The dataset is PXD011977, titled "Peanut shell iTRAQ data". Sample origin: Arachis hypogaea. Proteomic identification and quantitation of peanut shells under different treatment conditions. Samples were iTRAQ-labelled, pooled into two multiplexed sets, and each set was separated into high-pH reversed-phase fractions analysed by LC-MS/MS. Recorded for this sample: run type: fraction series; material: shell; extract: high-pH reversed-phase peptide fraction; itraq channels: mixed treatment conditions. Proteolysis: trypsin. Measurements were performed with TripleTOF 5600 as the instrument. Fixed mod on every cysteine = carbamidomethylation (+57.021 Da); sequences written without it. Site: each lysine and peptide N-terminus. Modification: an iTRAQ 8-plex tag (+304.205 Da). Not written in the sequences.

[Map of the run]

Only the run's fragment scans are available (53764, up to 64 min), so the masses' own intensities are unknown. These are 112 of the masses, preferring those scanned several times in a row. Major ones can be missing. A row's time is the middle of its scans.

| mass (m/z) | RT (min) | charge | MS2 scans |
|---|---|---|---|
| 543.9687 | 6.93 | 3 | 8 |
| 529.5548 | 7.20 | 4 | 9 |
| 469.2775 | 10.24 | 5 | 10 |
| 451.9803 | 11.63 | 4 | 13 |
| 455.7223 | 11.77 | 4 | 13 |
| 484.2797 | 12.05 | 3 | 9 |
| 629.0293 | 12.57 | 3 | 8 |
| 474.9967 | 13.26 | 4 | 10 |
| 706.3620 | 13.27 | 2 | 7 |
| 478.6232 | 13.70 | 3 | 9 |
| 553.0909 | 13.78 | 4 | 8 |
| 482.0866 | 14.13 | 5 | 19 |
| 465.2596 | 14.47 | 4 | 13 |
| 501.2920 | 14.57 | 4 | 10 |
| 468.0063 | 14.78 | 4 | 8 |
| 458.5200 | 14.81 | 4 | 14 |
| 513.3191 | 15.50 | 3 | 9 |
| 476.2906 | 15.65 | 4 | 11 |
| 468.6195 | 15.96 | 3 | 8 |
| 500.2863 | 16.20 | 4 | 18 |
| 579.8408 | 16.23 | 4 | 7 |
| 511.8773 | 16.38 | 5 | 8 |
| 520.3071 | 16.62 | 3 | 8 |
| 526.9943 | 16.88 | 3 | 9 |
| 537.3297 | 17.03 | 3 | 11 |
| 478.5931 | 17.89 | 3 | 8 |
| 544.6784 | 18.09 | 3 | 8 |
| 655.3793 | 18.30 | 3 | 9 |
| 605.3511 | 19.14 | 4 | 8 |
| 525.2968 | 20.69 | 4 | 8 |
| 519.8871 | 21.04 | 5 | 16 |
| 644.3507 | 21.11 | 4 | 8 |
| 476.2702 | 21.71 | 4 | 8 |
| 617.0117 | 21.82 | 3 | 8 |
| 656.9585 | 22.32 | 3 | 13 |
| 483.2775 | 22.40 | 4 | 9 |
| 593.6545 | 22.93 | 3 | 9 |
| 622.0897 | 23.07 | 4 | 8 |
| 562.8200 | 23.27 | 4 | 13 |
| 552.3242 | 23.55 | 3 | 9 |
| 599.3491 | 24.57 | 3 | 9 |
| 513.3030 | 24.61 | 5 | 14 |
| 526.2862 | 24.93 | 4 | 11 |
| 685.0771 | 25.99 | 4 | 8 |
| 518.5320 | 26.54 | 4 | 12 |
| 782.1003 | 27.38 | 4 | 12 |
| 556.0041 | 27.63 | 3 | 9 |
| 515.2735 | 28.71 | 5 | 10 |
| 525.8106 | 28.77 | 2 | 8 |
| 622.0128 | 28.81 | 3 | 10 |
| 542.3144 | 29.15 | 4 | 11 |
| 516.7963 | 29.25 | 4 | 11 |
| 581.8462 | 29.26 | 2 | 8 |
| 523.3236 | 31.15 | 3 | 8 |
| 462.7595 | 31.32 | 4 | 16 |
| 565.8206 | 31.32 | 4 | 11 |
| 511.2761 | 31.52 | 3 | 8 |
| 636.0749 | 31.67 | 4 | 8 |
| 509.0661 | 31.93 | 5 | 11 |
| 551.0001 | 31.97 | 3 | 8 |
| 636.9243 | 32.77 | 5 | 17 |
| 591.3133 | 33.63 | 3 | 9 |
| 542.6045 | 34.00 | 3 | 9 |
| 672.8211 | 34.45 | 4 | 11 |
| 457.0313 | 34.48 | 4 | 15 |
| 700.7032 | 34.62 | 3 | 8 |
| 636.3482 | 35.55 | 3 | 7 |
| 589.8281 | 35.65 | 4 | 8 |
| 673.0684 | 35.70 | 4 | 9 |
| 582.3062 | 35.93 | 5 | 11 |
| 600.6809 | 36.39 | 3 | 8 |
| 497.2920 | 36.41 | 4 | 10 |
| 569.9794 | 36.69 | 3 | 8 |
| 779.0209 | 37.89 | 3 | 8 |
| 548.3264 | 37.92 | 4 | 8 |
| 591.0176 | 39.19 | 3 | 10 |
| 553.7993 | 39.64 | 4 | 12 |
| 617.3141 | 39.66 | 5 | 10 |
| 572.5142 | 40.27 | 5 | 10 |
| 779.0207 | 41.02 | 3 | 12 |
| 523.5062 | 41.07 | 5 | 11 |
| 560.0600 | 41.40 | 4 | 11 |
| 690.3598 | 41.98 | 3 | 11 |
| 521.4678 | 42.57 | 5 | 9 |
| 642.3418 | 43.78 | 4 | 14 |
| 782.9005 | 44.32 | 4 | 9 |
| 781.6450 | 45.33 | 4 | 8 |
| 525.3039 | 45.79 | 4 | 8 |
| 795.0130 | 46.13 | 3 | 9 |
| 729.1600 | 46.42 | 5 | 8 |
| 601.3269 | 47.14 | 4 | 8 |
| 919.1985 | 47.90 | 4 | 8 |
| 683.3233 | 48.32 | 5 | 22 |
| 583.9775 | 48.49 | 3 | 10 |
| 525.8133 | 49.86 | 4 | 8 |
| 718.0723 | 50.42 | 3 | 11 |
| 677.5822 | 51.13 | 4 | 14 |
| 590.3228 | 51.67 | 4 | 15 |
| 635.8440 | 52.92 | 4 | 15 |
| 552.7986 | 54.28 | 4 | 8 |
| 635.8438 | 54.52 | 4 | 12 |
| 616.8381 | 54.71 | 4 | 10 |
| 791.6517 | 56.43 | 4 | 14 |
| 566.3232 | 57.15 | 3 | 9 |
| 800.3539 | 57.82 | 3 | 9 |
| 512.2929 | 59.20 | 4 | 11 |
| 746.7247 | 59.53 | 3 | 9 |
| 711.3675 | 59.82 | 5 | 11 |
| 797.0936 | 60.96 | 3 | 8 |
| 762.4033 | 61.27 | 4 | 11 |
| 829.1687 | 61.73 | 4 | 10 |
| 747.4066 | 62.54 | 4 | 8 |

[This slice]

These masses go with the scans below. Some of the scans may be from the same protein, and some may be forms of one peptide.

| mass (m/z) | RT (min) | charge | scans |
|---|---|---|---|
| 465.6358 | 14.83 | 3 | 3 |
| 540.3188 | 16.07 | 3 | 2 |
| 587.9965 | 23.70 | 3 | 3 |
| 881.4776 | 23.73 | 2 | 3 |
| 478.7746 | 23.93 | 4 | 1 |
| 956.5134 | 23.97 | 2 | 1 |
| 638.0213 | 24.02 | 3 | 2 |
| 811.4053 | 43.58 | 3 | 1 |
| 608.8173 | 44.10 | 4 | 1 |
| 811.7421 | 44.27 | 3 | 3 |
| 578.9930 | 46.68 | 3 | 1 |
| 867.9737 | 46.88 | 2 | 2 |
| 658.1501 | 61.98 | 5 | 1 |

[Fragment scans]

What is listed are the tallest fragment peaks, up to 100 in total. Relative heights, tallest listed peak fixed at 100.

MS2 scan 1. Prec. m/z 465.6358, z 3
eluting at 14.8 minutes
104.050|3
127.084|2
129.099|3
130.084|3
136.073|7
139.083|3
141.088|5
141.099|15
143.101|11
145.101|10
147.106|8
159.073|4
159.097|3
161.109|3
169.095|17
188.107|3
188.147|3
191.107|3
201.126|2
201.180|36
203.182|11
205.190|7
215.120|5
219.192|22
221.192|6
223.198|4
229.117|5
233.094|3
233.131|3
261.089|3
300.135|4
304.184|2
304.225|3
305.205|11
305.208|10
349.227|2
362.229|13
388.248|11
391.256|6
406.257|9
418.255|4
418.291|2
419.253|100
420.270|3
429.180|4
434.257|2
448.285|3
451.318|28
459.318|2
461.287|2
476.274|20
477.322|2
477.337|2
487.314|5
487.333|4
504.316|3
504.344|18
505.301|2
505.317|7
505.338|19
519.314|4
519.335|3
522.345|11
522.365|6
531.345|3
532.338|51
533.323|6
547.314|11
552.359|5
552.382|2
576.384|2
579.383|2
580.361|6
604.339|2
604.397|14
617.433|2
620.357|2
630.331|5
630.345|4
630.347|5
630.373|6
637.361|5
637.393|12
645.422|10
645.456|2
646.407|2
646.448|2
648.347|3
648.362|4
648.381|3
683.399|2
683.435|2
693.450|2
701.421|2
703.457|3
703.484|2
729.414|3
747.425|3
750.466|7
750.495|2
Peptide call: NIIIDAK
Match confidence: strong, 90%
From: Semialdehyde dehydrogenase NAD-binding domain-containing protein (Ahy_A10g049498, A0A445B796)
Fragment ions: a1 = 391.256 | b1 = 419.253 | y1 = 451.318 | a2 = 504.344 | y2-NH3 = 505.338 | y2 = 522.365 | b2 = 532.338 | a3 = 617.433 | y3-NH3 = 620.357 | y3 = 637.393 | b3 = 645.422 | y4 = 750.466

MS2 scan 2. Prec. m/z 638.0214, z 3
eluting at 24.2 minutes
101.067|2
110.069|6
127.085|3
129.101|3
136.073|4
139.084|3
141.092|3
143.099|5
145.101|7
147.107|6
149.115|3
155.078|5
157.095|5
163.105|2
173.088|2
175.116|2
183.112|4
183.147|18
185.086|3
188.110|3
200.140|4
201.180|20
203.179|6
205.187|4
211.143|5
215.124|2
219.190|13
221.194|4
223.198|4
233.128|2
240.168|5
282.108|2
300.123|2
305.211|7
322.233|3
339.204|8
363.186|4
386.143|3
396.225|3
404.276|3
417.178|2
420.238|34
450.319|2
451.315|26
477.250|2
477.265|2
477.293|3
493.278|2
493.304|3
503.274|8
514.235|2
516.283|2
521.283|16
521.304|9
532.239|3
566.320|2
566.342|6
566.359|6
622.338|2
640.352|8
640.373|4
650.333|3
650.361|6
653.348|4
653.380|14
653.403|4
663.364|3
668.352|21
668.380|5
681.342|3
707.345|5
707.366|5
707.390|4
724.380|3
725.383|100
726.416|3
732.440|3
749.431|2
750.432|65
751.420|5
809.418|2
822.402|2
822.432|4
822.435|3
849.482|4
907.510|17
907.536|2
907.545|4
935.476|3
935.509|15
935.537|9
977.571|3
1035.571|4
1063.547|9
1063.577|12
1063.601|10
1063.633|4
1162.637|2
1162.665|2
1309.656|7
Peptide call: DTFGPIQVPSDK
Match confidence: very strong, 99%
From: fumarate hydratase (Ahy_B01g053249, A0A445ARD2)
Fragment ions: internal PI-CO = 183.147 | internal PI = 211.143 | intact tag = 305.211 | internal PIQ = 339.204 | internal GPIQ = 396.225 | b1 = 420.238 | y1 = 451.315 | b2-H2O = 503.274 | b2 = 521.283 | y2 = 566.342 | a3 = 640.352 | b3-H2O = 650.333 | y3 = 653.380 | b3 = 668.352 | b4-H2O = 707.366 | b4 = 725.383 | y4 = 750.432 | b5 = 822.432 | y5 = 849.482 | a6 = 907.510 | b6 = 935.509 | y6 = 977.571 | a7 = 1035.571 | b7 = 1063.577 | b8 = 1162.637

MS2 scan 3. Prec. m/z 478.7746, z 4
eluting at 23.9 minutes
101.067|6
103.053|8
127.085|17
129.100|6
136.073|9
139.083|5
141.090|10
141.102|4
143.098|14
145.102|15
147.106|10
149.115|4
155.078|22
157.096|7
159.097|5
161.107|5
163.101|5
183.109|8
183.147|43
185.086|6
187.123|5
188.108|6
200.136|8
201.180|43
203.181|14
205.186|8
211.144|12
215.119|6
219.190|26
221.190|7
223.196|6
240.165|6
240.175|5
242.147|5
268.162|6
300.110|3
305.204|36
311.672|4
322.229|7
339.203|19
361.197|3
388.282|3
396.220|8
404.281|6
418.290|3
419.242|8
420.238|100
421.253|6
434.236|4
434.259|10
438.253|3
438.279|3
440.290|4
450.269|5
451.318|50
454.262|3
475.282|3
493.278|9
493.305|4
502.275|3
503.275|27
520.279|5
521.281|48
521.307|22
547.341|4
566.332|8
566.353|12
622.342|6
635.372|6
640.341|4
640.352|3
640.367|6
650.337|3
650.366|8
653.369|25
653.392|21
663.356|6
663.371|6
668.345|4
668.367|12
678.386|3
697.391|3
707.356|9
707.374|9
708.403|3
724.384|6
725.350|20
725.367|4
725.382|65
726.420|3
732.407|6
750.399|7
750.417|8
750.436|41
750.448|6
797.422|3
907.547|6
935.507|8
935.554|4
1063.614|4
The same neutral mass as scan 2, in a different charge state and at about the same time. Shared peaks include scan 2's b2, b3, b4, b6, y1, y2, y3 and y4.
Peptide call: DTFGPIQVPSDK
Match confidence: very strong, 99%
From: fumarate hydratase (Ahy_B01g053249, A0A445ARD2)
Fragment ions: internal PIQ = 339.203 | internal GPIQ = 396.220 | b1 = 420.238 | y1 = 451.318 | b2-H2O = 503.275 | b2 = 521.281 | y2 = 566.353 | y3-H2O = 635.372 | a3 = 640.367 | b3-H2O = 650.337 | y3 = 653.369 | b3 = 668.345 | b4-H2O = 707.374 | b4 = 725.382 | y4-H2O = 732.407 | y4 = 750.436 | b6 = 935.507

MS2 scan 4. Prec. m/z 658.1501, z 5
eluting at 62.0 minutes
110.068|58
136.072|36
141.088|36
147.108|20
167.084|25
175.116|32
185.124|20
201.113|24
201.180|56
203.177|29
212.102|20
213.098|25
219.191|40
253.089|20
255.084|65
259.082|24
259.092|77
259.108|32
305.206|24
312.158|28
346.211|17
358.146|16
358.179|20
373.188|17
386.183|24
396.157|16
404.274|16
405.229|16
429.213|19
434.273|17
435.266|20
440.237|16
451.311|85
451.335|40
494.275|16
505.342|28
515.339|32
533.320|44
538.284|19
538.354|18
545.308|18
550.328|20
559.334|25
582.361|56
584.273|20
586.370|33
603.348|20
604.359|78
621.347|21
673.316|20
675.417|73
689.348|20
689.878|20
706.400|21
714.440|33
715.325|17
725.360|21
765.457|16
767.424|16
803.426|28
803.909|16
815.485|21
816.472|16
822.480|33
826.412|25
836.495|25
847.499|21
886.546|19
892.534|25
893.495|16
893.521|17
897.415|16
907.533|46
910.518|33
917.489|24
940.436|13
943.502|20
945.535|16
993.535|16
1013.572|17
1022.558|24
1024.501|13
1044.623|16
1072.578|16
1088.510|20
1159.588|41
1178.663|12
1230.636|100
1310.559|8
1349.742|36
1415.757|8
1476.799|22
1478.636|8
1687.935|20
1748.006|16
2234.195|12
Peptide call: FEALAAHDAFVETSGALNTIAASLMK
Match confidence: strong, 90%
From: fumarate hydratase (Ahy_B01g053249, A0A445ARD2)
Fragment ions: y1 = 451.311 | y2 = 582.361 | b10^2 = 689.348 | b4 = 765.457 | b12^2 = 803.426 | b5 = 836.495 | b6 = 907.533 | b8 = 1159.588 | b9 = 1230.636 | b11 = 1476.799

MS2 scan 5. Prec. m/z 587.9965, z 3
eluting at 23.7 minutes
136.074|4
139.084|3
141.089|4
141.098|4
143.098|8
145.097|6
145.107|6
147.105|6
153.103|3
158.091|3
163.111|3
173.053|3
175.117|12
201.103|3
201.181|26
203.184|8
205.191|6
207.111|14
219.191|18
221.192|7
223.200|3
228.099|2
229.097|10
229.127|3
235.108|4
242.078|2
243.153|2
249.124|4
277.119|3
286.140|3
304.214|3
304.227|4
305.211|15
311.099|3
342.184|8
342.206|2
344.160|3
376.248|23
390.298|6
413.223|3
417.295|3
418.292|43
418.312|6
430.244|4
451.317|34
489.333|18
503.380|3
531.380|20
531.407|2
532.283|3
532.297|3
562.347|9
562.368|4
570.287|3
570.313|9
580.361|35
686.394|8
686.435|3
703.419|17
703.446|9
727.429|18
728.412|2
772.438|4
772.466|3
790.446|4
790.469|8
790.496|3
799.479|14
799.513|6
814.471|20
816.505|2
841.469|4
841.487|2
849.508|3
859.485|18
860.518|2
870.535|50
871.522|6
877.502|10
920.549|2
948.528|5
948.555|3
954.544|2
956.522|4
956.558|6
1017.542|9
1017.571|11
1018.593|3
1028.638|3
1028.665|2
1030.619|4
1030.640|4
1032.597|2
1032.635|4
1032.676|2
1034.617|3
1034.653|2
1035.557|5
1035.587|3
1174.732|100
Peptide call: LLGDSSASFEK
Match confidence: very strong, 99%
From: fumarate hydratase (Ahy_B01g053249, A0A445ARD2)
Fragment ions: internal LGD = 286.140 | intact tag = 305.211 | a1 = 390.298 | b1 = 418.292 | y1 = 451.317 | a2 = 503.380 | b2 = 531.380 | y2-H2O = 562.347 | y2 = 580.361 | b4 = 703.419 | y3 = 727.429 | b5-H2O = 772.438 | b5 = 790.469 | y4 = 814.471 | b6-H2O = 859.485 | b6 = 877.502 | b7 = 948.528 | b8-H2O = 1017.542 | b8 = 1035.557

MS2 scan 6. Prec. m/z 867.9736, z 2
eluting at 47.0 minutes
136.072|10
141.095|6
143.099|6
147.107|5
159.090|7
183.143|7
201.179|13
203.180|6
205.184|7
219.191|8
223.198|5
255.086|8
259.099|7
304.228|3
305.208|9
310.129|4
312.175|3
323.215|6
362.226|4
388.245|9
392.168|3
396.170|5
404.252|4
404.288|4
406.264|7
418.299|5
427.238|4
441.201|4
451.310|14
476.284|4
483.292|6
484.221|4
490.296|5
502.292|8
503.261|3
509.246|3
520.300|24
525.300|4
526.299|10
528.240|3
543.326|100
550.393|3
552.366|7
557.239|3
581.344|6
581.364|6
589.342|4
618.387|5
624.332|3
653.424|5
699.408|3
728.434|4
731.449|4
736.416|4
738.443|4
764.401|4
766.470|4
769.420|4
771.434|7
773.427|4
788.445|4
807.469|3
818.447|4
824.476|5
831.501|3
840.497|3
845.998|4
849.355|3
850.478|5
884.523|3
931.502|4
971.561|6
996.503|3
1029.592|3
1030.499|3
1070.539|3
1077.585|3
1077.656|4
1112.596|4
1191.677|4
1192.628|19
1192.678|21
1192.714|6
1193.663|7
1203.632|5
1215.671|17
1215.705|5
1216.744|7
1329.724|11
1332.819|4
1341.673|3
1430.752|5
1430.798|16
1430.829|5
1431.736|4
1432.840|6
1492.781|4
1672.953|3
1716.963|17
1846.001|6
Peptide call: TNPFSLLDPTIGR
Match confidence: very strong, 99%
From: UBX domain-containing protein (Ahy_B05g079185, A0A444Z952)
Fragment ions: b1 = 406.264 | b2-H2O = 502.292 | b2 = 520.300 | y5-NH3 = 526.299 | y5 = 543.326 | y7 = 771.434 | y8 = 884.523 | y9 = 971.561 | b8 = 1192.628 | y11 = 1215.671 | y12 = 1329.724

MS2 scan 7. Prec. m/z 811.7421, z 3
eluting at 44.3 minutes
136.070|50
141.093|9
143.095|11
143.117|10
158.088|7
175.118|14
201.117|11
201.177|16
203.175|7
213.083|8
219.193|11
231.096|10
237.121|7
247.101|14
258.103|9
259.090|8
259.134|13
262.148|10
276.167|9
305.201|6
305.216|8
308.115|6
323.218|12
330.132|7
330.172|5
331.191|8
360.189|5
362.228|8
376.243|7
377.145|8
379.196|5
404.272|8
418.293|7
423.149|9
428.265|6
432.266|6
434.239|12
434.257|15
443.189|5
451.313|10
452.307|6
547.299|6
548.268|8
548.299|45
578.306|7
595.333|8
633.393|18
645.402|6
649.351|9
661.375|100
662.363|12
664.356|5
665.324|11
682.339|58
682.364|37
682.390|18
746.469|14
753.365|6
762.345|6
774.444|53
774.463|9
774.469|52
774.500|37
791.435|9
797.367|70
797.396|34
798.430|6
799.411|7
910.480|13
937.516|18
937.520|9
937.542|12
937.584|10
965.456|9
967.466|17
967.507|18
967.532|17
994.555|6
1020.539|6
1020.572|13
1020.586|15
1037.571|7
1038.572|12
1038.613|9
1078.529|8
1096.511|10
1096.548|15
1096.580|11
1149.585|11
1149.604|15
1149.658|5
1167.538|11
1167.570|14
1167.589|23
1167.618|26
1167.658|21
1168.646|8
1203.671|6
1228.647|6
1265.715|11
Peptide call: ENLLYTEVAEGIN(+0.98)SYGVTR
Match confidence: very strong, 99%
From: Semialdehyde dehydrogenase NAD-binding domain-containing protein (Ahy_A10g049498, A0A445B796)
Fragment ions: y1 = 175.118 | y2 = 276.167 | internal N(+0.98)SYG = 423.149 | b1 = 434.257 | b2 = 548.299 | a3 = 633.393 | b3 = 661.375 | y6-NH3 = 665.324 | y6 = 682.364 | a4 = 746.469 | b4 = 774.469 | y7 = 797.367 | y8 = 910.480 | b5 = 937.520 | y9 = 967.466 | b6-H2O = 1020.572 | b6 = 1038.572 | y10-H2O = 1078.529 | y10 = 1096.511 | b7-H2O = 1149.604 | y11 = 1167.570 | b7 = 1167.618

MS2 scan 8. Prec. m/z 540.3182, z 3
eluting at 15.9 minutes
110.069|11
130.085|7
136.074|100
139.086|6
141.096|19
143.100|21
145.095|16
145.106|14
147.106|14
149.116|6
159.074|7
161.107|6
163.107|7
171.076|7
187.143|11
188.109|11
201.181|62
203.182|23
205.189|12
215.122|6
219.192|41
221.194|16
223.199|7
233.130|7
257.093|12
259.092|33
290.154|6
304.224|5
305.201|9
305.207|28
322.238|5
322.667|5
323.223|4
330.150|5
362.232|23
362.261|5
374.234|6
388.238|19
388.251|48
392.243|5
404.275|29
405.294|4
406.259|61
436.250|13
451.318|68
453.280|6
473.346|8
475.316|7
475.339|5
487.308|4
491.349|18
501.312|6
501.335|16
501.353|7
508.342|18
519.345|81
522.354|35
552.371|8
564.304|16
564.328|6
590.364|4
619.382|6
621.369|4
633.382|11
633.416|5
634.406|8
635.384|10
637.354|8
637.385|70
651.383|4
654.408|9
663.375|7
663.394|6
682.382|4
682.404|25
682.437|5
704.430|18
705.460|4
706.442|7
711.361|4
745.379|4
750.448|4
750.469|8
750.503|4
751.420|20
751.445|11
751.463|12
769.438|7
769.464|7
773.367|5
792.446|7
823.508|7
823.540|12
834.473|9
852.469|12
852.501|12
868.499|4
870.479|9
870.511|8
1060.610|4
Peptide call: TLYSTLNAK
Match confidence: very strong, 99%
From: fumarate hydratase (Ahy_B01g053249, A0A445ARD2)
Fragment ions: imm Y = 136.074 | b1 = 406.259 | y1 = 451.318 | a2 = 491.349 | b2-H2O = 501.335 | b2 = 519.345 | y2 = 522.354 | a3 = 654.408 | b3 = 682.404 | b4-H2O = 751.420 | b4 = 769.438 | b5-H2O = 852.469 | b5 = 870.479

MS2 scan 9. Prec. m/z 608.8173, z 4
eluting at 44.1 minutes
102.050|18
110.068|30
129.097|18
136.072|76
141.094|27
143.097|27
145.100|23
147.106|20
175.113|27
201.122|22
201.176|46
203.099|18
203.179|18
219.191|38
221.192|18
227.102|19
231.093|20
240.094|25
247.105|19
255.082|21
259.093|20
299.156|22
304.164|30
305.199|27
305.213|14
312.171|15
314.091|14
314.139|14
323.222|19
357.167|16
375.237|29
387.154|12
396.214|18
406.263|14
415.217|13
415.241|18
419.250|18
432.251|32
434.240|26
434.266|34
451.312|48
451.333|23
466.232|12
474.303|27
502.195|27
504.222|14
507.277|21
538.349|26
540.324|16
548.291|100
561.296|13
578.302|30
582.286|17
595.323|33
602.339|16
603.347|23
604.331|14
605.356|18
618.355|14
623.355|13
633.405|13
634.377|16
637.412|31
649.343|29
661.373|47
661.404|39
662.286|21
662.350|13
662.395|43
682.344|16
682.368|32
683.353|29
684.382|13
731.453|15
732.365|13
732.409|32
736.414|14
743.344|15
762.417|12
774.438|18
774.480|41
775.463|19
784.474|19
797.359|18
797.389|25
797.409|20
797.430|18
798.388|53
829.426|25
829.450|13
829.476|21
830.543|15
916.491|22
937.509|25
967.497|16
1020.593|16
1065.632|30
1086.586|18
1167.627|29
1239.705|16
Against scan 7, this peptide measures about 0.96 Da lighter. Shared peaks include scan 7's b2, b3, b4 and b7.
Peptide call: ENLLYTEVAEGINSYGVTR
Match confidence: strong, 90%
From: Semialdehyde dehydrogenase NAD-binding domain-containing protein (Ahy_A10g049498, A0A445B796)
Fragment ions: intact tag = 305.213 | y3 = 375.237 | a1 = 406.263 | y4 = 432.251 | b2 = 548.291 | y5-NH3 = 578.302 | y5 = 595.323 | b3 = 661.373 | y6 = 682.344 | b4 = 774.480 | b7 = 1167.627

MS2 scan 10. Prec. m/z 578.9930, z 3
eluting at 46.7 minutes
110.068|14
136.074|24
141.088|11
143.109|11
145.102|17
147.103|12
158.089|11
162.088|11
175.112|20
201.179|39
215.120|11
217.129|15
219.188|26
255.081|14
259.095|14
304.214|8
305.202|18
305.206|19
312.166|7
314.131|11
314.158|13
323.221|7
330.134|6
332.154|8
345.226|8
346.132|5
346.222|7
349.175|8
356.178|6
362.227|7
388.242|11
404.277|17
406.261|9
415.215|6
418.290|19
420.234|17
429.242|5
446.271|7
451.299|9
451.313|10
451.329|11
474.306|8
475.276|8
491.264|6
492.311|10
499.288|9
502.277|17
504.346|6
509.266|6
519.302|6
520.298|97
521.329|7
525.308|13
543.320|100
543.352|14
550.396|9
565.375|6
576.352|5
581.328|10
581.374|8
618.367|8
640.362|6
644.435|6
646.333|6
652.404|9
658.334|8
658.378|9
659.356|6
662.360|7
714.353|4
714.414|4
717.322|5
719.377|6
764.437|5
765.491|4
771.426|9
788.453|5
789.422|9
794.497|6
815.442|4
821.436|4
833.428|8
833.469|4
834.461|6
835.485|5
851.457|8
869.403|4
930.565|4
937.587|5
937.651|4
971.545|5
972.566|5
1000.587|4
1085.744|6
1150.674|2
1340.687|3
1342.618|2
Same neutral mass as scan 6, at another charge and at about the same time. Recurring here: that scan's b1, b2, y5, y7 and y9.
Peptide call: TNPFSLLDPTIGR
Match confidence: very strong, 99%
From: UBX domain-containing protein (Ahy_B05g079185, A0A444Z952)
Fragment ions: y1-NH3 = 158.089 | internal DPT = 314.131 | y3 = 345.226 | b1 = 406.261 | y4-NH3 = 429.242 | y4 = 446.271 | a2 = 492.311 | b2 = 520.298 | y5-H2O = 525.308 | y5 = 543.320 | b4 = 764.437 | y7 = 771.426 | b5 = 851.457 | y9 = 971.545

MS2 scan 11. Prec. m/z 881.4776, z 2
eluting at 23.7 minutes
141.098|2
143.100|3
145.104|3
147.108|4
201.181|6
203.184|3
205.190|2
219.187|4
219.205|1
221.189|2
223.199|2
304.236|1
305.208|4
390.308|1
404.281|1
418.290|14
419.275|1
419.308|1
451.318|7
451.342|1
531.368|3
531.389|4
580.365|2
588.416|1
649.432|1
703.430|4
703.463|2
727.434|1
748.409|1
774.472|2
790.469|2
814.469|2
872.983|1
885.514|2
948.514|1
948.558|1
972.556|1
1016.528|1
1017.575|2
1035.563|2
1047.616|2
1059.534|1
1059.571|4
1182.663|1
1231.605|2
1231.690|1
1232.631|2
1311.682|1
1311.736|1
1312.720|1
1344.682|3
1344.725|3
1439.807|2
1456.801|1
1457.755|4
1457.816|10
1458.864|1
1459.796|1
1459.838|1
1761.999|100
The same neutral mass as scan 5, at another charge and at about the same time. Recurring here: scan 5's b4, b5, b7, b8, y1, y2, y3 and y4.
Peptide call: LLGDSSASFEK
Match confidence: very strong, 99%
From: fumarate hydratase (Ahy_B01g053249, A0A445ARD2)
Fragment ions: a1 = 390.308 | b1 = 418.290 | y1 = 451.318 | b2 = 531.389 | y2 = 580.365 | b3 = 588.416 | b4 = 703.430 | y3 = 727.434 | b5 = 790.469 | y4 = 814.469 | parent-NH3^2 = 872.983 | y5 = 885.514 | b7 = 948.514 | b8-H2O = 1017.575 | b8 = 1035.563 | y7 = 1059.571 | y9 = 1231.605 | b10 = 1311.682 | y10 = 1344.682 | parent = 1761.999

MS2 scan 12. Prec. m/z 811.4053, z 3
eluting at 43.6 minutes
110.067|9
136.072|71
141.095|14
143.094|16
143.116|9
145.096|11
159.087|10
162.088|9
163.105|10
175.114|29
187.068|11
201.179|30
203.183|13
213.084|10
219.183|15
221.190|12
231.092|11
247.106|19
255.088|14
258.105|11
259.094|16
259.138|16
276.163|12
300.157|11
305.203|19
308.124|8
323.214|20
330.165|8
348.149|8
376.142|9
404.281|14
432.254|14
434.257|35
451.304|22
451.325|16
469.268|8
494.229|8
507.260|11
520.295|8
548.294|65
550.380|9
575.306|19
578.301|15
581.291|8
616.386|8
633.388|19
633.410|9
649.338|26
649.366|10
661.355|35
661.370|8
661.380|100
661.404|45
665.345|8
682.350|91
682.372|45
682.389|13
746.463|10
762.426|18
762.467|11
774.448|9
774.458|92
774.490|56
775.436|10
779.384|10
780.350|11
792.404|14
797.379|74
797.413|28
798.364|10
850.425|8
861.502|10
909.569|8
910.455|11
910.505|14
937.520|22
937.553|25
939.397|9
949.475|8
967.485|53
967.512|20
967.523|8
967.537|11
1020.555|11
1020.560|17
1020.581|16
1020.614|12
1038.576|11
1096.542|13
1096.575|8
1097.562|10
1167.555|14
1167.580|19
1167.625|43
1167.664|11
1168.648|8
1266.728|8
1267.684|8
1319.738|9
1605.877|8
The same neutral mass as scan 9, in a different charge state. Recurring here: scan 9's b2, b3, b7, y4 and y6.
Peptide call: ENLLYTEVAEGINSYGVTR
Match confidence: very strong, 99%
From: Semialdehyde dehydrogenase NAD-binding domain-containing protein (Ahy_A10g049498, A0A445B796)
Fragment ions: internal AEG = 258.105 | y2-NH3 = 259.138 | y2 = 276.163 | internal SYG = 308.124 | internal TEV = 330.165 | y4 = 432.254 | b1 = 434.257 | a2 = 520.295 | b2 = 548.294 | y5-NH3 = 578.301 | a3 = 633.388 | b3 = 661.380 | y6 = 682.350 | a4 = 746.463 | b4 = 774.458 | b5 = 937.520 | y9-NH3 = 949.475 | b6-H2O = 1020.560 | b6 = 1038.576 | b7 = 1167.625 | b9-H2O = 1319.738

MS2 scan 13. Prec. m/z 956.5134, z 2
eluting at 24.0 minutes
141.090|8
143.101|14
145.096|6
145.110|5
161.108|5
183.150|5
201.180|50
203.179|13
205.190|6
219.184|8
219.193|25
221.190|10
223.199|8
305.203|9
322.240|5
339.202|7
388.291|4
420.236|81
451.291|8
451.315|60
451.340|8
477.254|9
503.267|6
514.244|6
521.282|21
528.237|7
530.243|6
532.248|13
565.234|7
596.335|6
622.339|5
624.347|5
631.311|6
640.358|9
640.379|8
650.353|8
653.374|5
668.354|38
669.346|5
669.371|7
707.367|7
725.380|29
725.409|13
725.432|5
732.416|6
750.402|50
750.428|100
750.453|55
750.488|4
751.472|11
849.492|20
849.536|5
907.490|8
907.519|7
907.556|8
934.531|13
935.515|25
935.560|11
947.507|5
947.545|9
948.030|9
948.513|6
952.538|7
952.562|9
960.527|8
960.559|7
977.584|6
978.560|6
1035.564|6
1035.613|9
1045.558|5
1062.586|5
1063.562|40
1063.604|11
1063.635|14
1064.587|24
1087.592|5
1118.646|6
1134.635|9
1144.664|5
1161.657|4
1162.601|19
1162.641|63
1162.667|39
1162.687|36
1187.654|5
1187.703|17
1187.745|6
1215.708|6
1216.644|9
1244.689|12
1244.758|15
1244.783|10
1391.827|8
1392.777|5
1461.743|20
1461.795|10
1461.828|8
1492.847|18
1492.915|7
Same neutral mass as scan 2, in a different charge state and at about the same time. Shared peaks include scan 2's b4, b6, b7, b8, y1, y3, y4 and y5.
Peptide call: DTFGPIQVPSDK
Match confidence: very strong, 99%
From: fumarate hydratase (Ahy_B01g053249, A0A445ARD2)
Fragment ions: internal PIQ = 339.202 | b1 = 420.236 | y1 = 451.315 | b2-H2O = 503.267 | b2 = 521.282 | a3 = 640.358 | b3-H2O = 650.353 | y3 = 653.374 | b3 = 668.354 | b4-H2O = 707.367 | b4 = 725.380 | y4-H2O = 732.416 | y4 = 750.428 | y5 = 849.492 | a6 = 907.519 | b6 = 935.515 | parent-H2O^2 = 947.545 | parent-NH3^2 = 948.030 | y6-NH3 = 960.527 | b7-H2O = 1045.558 | b7 = 1063.562 | a8 = 1134.635 | b8 = 1162.641 | y8 = 1187.703 | b11 = 1461.743 | y11 = 1492.847

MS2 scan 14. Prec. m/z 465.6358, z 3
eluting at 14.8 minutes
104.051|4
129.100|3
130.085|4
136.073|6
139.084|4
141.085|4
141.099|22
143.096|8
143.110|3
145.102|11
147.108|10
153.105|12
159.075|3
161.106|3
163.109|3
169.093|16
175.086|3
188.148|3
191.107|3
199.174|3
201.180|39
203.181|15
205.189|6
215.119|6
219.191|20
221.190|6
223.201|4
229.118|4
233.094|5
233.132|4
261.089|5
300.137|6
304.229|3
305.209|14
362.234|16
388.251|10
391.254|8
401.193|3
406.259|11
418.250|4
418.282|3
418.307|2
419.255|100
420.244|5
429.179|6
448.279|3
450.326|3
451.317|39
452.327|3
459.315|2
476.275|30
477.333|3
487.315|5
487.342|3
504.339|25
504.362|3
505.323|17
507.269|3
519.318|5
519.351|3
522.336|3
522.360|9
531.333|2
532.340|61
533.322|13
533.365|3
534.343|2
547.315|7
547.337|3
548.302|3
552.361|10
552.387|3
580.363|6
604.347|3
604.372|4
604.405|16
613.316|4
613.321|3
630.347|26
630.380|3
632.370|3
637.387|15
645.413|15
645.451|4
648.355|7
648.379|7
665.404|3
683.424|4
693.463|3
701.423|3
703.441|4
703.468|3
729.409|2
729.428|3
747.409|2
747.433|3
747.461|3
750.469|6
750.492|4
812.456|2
Same precursor as scan 1 and at about the same time. The peaks in common include scan 1's b1, b2, b3, y1, y2, y3 and y4.
Peptide call: NIIIDAK
Match confidence: strong, 95%
From: Semialdehyde dehydrogenase NAD-binding domain-containing protein (Ahy_A10g049498, A0A445B796)
Fragment ions: a1 = 391.254 | b1 = 419.255 | y1 = 451.317 | a2 = 504.339 | y2-NH3 = 505.323 | y2 = 522.360 | b2 = 532.340 | y3 = 637.387 | b3 = 645.413 | y4 = 750.469

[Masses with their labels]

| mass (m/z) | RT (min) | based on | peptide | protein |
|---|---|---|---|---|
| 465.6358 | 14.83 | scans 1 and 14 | NIIIDAK | Semialdehyde dehydrogenase NAD-binding domain-containing protein (A0A445B796) |
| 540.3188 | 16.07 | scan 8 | TLYSTLNAK | fumarate hydratase (A0A445ARD2) |
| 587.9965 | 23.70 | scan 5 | LLGDSSASFEK | fumarate hydratase (A0A445ARD2) |
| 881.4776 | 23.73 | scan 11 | LLGDSSASFEK | fumarate hydratase (A0A445ARD2) |
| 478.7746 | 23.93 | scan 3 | DTFGPIQVPSDK | fumarate hydratase (A0A445ARD2) |
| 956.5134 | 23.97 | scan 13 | DTFGPIQVPSDK | fumarate hydratase (A0A445ARD2) |
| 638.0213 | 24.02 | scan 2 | DTFGPIQVPSDK | fumarate hydratase (A0A445ARD2) |
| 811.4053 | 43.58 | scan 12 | ENLLYTEVAEGINSYGVTR | Semialdehyde dehydrogenase NAD-binding domain-containing protein (A0A445B796) |
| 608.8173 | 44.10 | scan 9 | ENLLYTEVAEGINSYGVTR | Semialdehyde dehydrogenase NAD-binding domain-containing protein (A0A445B796) |
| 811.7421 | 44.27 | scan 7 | ENLLYTEVAEGIN(+0.98)SYGVTR | Semialdehyde dehydrogenase NAD-binding domain-containing protein (A0A445B796) |
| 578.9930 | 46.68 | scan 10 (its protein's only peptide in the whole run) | TNPFSLLDPTIGR | UBX domain-containing protein (A0A444Z952) (rests on one peptide) |
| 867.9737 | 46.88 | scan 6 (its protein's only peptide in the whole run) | TNPFSLLDPTIGR | UBX domain-containing protein (A0A444Z952) (rests on one peptide) |
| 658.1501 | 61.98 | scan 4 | FEALAAHDAFVETSGALNTIAASLMK | fumarate hydratase (A0A445ARD2) |

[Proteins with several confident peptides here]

- Scans 1, 7, 9, 12 and 14: 2 peptides of Semialdehyde dehydrogenase NAD-binding domain-containing protein (Ahy_A10g049498, A0A445B796). These scans cover residues 209-215 and 227-245 of its 411 residues.
- Scans 2, 3, 4, 5, 8, 11 and 13: 4 peptides of fumarate hydratase (Ahy_B01g053249, A0A445ARD2). These scans cover residues 42-53, 199-207, 298-323 and 408-418 of its 497 residues.